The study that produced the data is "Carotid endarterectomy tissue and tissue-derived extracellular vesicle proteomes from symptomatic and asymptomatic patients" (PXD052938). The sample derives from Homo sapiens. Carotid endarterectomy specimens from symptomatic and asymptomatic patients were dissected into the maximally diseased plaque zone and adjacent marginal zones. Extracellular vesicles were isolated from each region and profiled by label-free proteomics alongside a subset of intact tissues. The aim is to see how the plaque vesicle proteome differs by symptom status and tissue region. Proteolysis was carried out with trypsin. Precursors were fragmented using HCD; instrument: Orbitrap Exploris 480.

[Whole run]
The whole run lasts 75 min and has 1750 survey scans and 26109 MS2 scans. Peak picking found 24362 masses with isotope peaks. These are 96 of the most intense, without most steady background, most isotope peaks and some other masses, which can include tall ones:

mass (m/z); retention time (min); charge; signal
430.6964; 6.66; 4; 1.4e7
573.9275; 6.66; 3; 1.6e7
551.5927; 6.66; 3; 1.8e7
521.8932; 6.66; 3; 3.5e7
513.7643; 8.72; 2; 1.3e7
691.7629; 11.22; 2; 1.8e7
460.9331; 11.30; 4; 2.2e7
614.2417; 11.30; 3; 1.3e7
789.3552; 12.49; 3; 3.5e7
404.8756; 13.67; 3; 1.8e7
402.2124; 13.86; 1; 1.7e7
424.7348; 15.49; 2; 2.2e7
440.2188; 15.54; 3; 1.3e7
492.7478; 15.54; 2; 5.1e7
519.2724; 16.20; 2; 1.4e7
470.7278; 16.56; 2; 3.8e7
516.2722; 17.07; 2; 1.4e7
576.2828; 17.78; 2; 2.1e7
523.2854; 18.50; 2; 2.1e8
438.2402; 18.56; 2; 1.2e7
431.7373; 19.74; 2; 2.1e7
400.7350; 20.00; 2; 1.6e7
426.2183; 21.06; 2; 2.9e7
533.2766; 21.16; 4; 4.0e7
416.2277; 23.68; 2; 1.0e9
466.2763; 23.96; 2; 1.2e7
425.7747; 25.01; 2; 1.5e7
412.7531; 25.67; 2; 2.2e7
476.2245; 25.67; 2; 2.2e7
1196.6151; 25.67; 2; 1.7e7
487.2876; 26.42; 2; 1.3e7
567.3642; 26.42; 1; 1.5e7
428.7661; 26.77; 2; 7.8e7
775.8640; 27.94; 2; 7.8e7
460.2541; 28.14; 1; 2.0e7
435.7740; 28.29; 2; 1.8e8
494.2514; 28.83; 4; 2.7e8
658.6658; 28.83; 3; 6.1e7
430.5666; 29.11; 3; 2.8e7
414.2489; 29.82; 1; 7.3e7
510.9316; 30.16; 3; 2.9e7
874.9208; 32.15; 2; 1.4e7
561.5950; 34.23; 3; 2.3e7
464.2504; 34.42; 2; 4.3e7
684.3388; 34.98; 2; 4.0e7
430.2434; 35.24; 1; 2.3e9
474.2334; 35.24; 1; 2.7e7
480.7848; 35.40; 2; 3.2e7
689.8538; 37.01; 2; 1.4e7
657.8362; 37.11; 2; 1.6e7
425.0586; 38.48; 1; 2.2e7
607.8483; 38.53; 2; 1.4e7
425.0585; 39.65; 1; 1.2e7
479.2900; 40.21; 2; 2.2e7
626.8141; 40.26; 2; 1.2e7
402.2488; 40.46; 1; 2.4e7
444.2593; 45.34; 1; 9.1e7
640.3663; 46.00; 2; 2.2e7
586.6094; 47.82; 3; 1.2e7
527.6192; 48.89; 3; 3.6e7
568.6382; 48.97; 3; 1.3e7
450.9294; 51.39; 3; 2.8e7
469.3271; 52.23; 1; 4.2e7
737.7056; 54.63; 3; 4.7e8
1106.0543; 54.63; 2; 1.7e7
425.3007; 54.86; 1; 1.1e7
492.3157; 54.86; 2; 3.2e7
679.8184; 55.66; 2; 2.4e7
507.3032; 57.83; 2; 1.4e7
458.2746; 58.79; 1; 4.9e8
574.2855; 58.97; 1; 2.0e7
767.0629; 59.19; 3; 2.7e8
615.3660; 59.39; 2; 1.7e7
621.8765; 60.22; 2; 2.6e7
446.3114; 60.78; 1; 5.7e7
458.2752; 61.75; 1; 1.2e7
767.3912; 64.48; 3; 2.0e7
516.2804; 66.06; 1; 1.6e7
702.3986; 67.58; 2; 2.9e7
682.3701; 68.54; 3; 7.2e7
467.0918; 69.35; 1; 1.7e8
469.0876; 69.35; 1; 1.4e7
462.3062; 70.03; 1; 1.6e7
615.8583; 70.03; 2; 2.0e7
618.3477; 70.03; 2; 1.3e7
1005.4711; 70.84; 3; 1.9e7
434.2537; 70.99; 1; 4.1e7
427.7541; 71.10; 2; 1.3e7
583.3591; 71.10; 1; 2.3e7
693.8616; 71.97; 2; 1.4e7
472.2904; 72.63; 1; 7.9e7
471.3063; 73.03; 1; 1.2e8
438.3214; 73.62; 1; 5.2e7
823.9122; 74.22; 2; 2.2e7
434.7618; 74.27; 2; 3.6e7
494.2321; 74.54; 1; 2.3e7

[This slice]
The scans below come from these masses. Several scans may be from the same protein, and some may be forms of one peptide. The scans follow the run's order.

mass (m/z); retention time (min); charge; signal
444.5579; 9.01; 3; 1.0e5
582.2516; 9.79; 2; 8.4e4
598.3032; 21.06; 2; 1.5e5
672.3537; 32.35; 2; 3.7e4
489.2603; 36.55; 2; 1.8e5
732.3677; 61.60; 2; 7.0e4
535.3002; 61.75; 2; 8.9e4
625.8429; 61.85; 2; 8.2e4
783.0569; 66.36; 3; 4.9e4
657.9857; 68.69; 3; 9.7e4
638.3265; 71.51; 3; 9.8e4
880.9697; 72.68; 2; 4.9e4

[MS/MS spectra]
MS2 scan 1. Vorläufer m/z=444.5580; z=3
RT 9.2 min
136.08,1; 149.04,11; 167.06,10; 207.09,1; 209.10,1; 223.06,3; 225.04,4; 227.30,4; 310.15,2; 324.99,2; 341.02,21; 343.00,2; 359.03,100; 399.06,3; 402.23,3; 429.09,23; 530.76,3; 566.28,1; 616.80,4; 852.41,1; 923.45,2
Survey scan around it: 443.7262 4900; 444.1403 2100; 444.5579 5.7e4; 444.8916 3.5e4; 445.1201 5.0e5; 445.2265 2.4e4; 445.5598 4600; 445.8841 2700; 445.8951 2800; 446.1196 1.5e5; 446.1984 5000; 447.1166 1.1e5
Ion assignments:
402.23: y_4
852.41: y_8
923.45: y_9 +A
530.76: y_10²⁺ +H
566.28: y_11²⁺ +A
616.80: y_12²⁺ +T
136.08: Y immonium
Likeliest peptide: VTAHAEGYTPSAK
ID confidence: high, 90%
Close rivals: none

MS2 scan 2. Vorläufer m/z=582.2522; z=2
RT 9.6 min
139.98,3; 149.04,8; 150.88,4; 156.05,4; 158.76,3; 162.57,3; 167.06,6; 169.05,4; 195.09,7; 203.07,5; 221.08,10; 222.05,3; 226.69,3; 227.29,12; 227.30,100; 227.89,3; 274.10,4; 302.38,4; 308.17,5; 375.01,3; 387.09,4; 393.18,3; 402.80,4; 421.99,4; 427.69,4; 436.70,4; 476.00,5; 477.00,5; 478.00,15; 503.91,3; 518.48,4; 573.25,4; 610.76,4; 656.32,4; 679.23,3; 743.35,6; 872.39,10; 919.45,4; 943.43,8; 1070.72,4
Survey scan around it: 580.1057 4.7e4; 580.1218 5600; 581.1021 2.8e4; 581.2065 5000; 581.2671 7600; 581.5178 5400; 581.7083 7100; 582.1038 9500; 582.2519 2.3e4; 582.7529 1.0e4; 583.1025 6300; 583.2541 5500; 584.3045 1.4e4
Ion assignments:
221.08: y_2 +DS
195.09: b_2 +GH
308.17: b_3 +I
656.32: b_6 +YQG
743.35: b_7 +S
872.39: b_8 +E
436.70: b_8²⁺
943.43: b_9 +A
203.07: y_2-H2O
274.10: y_3-H2O
427.69: b_8-H2O²⁺
573.25: precursor-H2O²⁺
Likeliest peptide: GHIYQGSEADS
ID confidence: very high, 99%
Close rivals: none

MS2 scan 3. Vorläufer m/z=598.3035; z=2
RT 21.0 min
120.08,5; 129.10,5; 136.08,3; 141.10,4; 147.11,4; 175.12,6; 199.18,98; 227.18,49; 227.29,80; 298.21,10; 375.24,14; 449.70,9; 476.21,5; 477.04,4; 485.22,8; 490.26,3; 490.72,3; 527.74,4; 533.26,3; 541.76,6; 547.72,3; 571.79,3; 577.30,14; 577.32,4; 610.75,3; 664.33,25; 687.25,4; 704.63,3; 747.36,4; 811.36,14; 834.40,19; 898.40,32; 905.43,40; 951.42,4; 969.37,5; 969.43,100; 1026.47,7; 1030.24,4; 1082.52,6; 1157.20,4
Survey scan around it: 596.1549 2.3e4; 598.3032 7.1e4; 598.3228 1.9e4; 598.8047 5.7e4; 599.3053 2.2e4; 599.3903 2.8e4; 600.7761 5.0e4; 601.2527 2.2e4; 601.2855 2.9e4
Ion assignments:
175.12: y_1 +R
375.24: y_3 +SL
490.26: y_4 +D
577.30: y_5 +S
664.33: y_6 +S
811.36: y_7 +M(+15.99)
898.40: y_8 +S
449.70: y_8²⁺
969.43: y_9 +A
485.22: y_9²⁺
1082.52: y_10 +I
541.76: y_10²⁺
227.18: b_2 +LI
298.21: b_3 +A
747.36: y_7-CH4SO
834.40: y_8-CH4SO
905.43: y_9-CH4SO
951.42: y_9-H2O
476.21: y_9-H2O²⁺
199.18: a_2
Likeliest peptide: LIASM(+15.99)SSDSLR
ID confidence: very high, 99%
Close rivals: none

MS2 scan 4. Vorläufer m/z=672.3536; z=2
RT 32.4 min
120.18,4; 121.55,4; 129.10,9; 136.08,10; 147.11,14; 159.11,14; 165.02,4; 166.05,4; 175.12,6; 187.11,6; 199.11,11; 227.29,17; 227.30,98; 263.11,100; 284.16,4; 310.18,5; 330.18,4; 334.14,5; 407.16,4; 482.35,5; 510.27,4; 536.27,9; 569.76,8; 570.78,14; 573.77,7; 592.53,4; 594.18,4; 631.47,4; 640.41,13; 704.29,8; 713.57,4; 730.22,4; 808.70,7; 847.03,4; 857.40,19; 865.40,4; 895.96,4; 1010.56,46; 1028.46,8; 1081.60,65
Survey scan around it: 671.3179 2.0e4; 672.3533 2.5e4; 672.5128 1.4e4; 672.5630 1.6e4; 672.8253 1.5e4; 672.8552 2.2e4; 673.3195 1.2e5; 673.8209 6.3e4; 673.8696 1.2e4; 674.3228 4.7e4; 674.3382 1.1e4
Ion assignments:
166.05: y_1 +M(+15.99)
263.11: y_2 +P
334.14: y_3 +A
704.29: y_7
482.35: b_4
640.41: b_6 +SA
1010.56: b_10
1081.60: b_11 +A
199.11: y_2-CH4SO
Likeliest peptide: RVIISAPSADAPM(+15.99)
ID confidence: moderate, 80%
Close rivals: none

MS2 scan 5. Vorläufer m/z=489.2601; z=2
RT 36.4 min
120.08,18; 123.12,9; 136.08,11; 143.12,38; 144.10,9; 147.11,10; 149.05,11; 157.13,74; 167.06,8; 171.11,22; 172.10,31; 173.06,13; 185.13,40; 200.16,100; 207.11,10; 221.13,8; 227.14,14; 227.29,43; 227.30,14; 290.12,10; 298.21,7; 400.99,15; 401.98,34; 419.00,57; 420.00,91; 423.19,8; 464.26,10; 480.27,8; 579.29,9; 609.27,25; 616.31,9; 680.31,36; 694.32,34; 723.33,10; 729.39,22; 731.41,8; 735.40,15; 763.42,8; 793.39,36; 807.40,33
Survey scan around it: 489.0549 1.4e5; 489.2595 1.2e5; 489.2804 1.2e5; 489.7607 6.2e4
Ion assignments:
147.11: y_1 +K
423.19: y_3 +M(+15.99)E
609.27: y_4 +W
680.31: y_5 +A
793.39: y_6 +I
185.13: b_2 +AI
298.21: b_3 +I
616.31: y_5-CH4SO
729.39: y_6-CH4SO
157.13: a_2
Likeliest peptide: AIIAWM(+15.99)EK
ID confidence: moderate, 65%
Close rivals: none

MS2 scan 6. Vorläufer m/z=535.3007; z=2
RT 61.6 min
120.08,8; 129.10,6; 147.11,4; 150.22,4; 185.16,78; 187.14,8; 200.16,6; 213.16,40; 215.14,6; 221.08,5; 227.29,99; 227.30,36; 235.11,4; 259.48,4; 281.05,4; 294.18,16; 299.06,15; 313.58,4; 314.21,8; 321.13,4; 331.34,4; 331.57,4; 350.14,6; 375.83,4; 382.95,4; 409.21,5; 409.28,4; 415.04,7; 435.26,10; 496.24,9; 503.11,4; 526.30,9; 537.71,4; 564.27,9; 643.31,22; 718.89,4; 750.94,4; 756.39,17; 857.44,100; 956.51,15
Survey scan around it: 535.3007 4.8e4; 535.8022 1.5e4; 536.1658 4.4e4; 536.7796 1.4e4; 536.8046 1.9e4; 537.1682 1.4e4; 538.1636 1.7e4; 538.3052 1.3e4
Ion assignments:
147.11: y_1 +K
294.18: y_2 +F
409.21: y_3 +D
496.24: y_4 +S
643.31: y_5 +F
756.39: y_6 +L
857.44: y_7 +T
956.51: y_8 +V
213.16: b_2 +IV
314.21: b_3 +T
129.10: y_1-H2O
409.28: b_4-H2O
185.16: a_2
526.30: precursor-H2O²⁺
187.14: internal TL-CO
215.14: internal TL
235.11: internal FS
350.14: internal FSD
120.08: F immonium
Likeliest peptide: IVTLFSDFK
ID confidence: very high, 99%
Close rivals: none

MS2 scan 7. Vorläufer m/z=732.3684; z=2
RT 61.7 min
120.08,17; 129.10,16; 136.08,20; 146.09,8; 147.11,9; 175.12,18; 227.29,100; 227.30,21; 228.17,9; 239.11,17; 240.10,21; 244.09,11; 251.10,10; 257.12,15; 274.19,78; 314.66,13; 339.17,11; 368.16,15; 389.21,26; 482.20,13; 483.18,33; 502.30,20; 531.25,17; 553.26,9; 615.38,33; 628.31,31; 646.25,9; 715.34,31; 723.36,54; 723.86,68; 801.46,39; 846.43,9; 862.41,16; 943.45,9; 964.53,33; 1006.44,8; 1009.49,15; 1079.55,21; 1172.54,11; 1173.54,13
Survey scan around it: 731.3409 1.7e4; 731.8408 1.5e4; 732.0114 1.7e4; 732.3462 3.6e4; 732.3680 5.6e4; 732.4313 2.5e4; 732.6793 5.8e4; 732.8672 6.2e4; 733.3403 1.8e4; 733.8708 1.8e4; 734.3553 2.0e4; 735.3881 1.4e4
Ion assignments:
175.12: y_1 +R
274.19: y_2 +V
389.21: y_3 +D
502.30: y_4 +I
615.38: y_5 +L
801.46: y_6 +W
964.53: y_7 +Y
1079.55: y_8 +D
257.12: b_2 +QQ
239.11: b_2-H2O
240.10: b_2-NH3
368.16: b_3-NH3
482.20: b_4-H2O
483.18: b_4-NH3
646.25: b_5-NH3
1172.54: b_9-H2O
723.36: precursor-H2O²⁺
244.09: internal QD
136.08: Y immonium
723.86: precursor-H2O²⁺+i
1173.54: b_9-H2O+i
Likeliest peptide: QQQDYWLIDVR
ID confidence: very high, 99%
Close rivals: none
Further peaks fit a co-eluting peptide: YGGLHFSDQVEVFSPPGSDR [z=3] - y_5 531.25, y_6 628.31, y_7 715.34, y_8 862.41

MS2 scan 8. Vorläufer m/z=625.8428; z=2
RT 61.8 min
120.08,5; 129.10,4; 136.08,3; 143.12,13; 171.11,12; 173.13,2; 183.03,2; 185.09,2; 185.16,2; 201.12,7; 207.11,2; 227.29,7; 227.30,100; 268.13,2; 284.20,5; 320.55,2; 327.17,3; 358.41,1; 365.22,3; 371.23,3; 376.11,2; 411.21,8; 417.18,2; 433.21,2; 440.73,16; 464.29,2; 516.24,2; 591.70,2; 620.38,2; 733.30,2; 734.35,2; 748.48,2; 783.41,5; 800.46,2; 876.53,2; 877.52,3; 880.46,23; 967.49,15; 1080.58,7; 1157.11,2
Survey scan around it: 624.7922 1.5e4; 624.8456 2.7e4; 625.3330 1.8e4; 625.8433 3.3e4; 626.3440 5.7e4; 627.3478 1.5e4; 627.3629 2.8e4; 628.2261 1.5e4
Ion assignments:
365.22: y_3 +FAK
464.29: y_4 +V
783.41: y_7 +GFD
880.46: y_8 +P
440.73: y_8²⁺
967.49: y_9 +S
1080.58: y_10 +I
171.11: b_2 +AV
284.20: b_3 +I
371.23: b_4 +S
129.10: y_1-H2O
201.12: y_2-NH3
143.12: a_2
185.09: internal SP
417.18: internal PGFD
433.21: internal DVFA
516.24: internal PGFDV
120.08: F immonium
Likeliest peptide: AVISPGFDVFAK
ID confidence: very high, 99%
Close rivals: none

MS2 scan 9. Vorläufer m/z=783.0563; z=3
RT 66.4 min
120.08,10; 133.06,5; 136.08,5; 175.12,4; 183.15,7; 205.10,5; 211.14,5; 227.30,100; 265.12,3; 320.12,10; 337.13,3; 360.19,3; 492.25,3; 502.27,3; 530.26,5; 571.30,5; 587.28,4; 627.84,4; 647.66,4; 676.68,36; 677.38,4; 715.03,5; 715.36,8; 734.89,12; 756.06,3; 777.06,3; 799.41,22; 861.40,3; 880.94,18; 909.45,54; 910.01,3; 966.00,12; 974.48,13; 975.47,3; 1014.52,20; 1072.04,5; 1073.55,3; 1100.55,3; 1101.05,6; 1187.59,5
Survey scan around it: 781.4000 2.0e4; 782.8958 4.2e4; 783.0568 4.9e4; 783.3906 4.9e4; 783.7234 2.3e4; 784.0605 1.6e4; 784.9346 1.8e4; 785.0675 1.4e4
Ion assignments:
175.12: y_1 +R
571.30: y_10²⁺
627.84: y_11²⁺ +I
677.38: y_12²⁺ +V
734.89: y_13²⁺ +D
799.41: y_14²⁺ +E
880.94: y_15²⁺ +Y
909.45: y_16²⁺ +G
966.00: y_17²⁺ +L
1014.52: y_18²⁺ +P
676.68: y_18³⁺
1072.04: y_19²⁺ +D
715.03: y_19³⁺
1100.55: y_20²⁺ +G
205.10: b_2 +FG
320.12: b_3 +D
530.26: b_5 +PL
587.28: b_6 +G
502.27: a_5
777.06: precursor-H2O³⁺
183.15: internal PL-CO
211.14: internal PL
120.08: F immonium
136.08: Y immonium
715.36: y_19³⁺+i
1101.05: y_20²⁺+i
Likeliest peptide: FGDPLGYEDVIPEADREGVIR
ID confidence: very high, 99%
Close rivals: none
Further peaks fit a co-eluting peptide: YTLNVLEDLGDGQK [z=2] - b_2 265.12, b_4 492.25, y_8 861.40, y_9 974.48, y_10 1073.55, y_11 1187.59

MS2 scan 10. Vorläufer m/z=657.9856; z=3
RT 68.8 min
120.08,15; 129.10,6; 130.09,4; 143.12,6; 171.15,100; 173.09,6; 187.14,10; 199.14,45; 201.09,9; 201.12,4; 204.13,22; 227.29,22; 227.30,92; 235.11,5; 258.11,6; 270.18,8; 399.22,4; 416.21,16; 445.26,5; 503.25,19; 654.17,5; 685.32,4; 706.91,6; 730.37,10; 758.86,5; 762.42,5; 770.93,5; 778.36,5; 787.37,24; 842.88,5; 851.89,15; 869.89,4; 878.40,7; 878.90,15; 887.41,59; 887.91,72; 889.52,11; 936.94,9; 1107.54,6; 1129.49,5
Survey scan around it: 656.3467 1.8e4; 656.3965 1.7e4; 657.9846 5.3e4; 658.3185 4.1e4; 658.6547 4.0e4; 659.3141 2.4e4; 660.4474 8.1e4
Ion assignments:
204.13: y_2 +GK
416.21: y_4 +PD
503.25: y_5 +S
730.37: y_7 +NI
685.32: y_13²⁺
758.86: y_14²⁺ +F
787.37: y_15²⁺ +G
851.89: y_16²⁺ +E
936.94: y_18²⁺ +VA
199.14: b_2 +VV
270.18: b_3 +A
399.22: b_4 +E
1129.49: b_11
129.10: y_1-H2O
130.09: y_1-NH3
778.36: y_15-H2O²⁺
842.88: y_16-H2O²⁺
878.40: y_17-H2O²⁺
878.90: y_17-NH3²⁺
171.15: a_2
173.09: internal AE-CO
201.09: internal AE
201.12: internal IS
258.11: internal AEG
120.08: F immonium
Likeliest peptide: VVAEGFDFANGINISPDGK with a sodium ion in place of a proton (+21.982 Da) (unlocalised)
ID confidence: high, 90%
Close rivals: none

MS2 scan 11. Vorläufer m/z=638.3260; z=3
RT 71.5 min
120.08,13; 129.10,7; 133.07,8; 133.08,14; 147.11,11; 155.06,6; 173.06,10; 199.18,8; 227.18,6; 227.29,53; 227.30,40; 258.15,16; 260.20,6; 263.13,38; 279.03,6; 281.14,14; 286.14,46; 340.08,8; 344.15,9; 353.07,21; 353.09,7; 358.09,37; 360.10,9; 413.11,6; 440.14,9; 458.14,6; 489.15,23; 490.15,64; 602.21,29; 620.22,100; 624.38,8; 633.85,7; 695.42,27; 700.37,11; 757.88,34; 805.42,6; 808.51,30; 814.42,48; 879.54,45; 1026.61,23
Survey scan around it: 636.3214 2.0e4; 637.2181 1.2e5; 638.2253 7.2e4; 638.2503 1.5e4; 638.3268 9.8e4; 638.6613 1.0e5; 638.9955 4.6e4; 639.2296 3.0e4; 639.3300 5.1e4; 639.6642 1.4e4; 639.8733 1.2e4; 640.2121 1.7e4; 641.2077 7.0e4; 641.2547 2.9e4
Ion assignments:
147.11: y_1 +K
260.20: y_2 +I
624.38: y_5 +NHL
695.42: y_6 +A
808.51: y_7 +L
879.54: y_8 +A
1026.61: y_9 +F
700.37: y_12²⁺ +DEE
757.88: y_13²⁺ +D
814.42: y_14²⁺ +L
173.06: b_2 +DG
286.14: b_3 +L
129.10: y_1-H2O
633.85: y_11-H2O²⁺
805.42: y_14-H2O²⁺
258.15: a_3
344.15: internal LDD
360.10: internal DDE
489.15: internal DDEE
120.08: F immonium
Likeliest peptide: DGLLDDEEFALANHLIK
ID confidence: very high, 99%
Close rivals: none

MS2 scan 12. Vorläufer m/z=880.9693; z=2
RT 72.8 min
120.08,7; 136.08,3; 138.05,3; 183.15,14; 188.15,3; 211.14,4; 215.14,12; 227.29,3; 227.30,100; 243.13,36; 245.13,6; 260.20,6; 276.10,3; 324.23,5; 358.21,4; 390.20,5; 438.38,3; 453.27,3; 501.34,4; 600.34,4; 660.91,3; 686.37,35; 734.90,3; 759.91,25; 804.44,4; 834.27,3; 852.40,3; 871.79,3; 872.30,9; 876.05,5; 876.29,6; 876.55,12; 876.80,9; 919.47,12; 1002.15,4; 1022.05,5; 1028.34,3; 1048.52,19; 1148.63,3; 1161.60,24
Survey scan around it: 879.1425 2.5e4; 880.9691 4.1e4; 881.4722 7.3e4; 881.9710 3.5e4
Ion assignments:
260.20: y_2 +LK
501.34: y_4 +LQ
804.44: y_7 +SSE
919.47: y_8 +D
1048.52: y_9 +E
1161.60: y_10 +L
686.37: y_12²⁺ +PI
759.91: y_13²⁺ +F
243.13: b_2 +IE
390.20: b_3 +F
600.34: b_5 +PI
215.14: a_2
183.15: internal PI-CO
211.14: internal PI
245.13: internal FP
324.23: internal PIL
358.21: internal FPI
453.27: internal PILE
120.08: F immonium
Likeliest peptide: IEFPILEDSSELQLK
ID confidence: very high, 99%
Close rivals: none

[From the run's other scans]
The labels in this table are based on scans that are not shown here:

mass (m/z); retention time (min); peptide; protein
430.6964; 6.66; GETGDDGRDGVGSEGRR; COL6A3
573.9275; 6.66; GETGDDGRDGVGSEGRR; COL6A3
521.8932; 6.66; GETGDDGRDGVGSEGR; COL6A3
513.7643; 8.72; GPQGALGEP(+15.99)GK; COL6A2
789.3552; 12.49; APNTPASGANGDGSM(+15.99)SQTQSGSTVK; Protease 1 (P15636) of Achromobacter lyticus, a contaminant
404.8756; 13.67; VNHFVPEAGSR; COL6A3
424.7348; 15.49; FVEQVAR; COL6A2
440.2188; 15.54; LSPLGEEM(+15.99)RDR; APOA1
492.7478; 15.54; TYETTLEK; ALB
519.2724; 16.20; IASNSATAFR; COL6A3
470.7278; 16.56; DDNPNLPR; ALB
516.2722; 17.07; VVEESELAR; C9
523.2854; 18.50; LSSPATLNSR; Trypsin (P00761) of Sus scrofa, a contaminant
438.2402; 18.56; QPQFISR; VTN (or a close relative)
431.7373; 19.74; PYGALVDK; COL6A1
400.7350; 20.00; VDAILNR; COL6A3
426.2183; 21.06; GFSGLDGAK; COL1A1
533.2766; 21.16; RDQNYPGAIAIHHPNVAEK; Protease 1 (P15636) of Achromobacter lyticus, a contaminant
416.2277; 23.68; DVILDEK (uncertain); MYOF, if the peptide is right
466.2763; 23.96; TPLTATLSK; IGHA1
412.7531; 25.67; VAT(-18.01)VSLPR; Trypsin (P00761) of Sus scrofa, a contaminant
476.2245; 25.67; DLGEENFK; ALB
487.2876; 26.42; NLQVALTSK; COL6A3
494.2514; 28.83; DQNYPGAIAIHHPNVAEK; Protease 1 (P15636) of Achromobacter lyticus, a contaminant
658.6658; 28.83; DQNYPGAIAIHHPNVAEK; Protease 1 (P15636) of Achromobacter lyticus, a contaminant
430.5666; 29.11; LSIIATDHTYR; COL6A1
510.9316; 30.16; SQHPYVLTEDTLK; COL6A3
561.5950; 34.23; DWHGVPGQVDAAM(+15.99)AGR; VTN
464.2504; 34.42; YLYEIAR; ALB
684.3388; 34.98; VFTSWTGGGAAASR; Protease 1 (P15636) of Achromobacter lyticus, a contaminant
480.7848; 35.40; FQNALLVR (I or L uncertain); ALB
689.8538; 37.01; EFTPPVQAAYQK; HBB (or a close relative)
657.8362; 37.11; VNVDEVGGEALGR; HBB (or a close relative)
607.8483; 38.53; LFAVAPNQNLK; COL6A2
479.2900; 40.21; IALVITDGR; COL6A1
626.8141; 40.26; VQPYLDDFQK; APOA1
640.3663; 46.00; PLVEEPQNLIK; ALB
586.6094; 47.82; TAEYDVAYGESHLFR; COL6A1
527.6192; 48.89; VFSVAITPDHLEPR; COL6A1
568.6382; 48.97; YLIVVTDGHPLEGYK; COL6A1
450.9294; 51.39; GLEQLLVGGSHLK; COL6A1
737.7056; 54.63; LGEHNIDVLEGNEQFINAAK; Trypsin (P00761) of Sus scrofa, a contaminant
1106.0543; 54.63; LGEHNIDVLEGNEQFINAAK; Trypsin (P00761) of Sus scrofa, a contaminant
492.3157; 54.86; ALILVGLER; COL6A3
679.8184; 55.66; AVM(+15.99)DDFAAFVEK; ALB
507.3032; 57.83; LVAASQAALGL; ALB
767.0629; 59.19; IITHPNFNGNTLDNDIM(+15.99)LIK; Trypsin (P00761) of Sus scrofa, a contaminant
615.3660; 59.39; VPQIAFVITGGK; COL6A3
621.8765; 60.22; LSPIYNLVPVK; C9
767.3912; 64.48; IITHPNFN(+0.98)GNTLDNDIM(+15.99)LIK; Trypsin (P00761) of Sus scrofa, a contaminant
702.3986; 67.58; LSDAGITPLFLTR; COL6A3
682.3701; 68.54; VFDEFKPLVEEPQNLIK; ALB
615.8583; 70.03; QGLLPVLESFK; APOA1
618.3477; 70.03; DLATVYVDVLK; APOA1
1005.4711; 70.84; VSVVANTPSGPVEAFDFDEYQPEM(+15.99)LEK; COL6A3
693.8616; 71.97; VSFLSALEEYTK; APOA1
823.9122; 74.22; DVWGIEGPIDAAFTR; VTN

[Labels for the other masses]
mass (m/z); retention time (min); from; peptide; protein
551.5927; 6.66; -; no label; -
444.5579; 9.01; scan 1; VTAHAEGYTPSAK; AEBP1
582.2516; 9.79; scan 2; GHIYQGSEADS; C1QA
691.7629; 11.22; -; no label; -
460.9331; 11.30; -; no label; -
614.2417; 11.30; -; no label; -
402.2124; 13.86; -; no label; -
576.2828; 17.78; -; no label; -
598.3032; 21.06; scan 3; LIASM(+15.99)SSDSLR; F13A1
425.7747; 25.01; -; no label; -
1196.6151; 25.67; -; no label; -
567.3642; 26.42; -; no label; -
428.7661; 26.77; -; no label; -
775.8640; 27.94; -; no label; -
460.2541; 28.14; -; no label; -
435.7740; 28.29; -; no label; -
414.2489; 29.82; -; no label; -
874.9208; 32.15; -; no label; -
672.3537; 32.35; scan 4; RVIISAPSADAPM(+15.99) (uncertain); GAPDH, if the peptide is right
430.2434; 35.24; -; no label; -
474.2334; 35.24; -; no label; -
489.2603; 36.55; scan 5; AIIAWM(+15.99)EK (uncertain); AEBP1, if the peptide is right
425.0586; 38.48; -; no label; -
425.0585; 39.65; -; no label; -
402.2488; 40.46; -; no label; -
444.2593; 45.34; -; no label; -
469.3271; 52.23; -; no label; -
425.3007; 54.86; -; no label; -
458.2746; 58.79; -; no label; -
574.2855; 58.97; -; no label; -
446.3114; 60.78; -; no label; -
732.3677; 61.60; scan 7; QQQDYWLIDVR; ANPEP
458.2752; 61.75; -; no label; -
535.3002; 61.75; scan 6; IVTLFSDFK; CD109
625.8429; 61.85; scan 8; AVISPGFDVFAK; C2
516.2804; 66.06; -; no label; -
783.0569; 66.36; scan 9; FGDPLGYEDVIPEADREGVIR; ITGAM
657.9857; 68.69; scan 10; VVAEGFDFANGINISPDGK with a sodium ion in place of a proton (+21.982 Da) (unlocalised); PON1
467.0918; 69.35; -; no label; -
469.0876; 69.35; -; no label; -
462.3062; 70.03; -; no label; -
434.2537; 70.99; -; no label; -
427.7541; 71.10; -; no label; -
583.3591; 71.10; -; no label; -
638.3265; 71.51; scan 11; DGLLDDEEFALANHLIK; EHD1
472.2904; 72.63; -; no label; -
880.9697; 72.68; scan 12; IEFPILEDSSELQLK; CD109
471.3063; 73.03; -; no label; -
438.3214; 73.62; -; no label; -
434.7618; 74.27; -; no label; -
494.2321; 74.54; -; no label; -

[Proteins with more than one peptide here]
- Scans 6 and 12: 2 peptides of CD109 antigen (CD109, Q6YHK3). These scans cover residues 150-158 and 430-444 of its 1445 residues.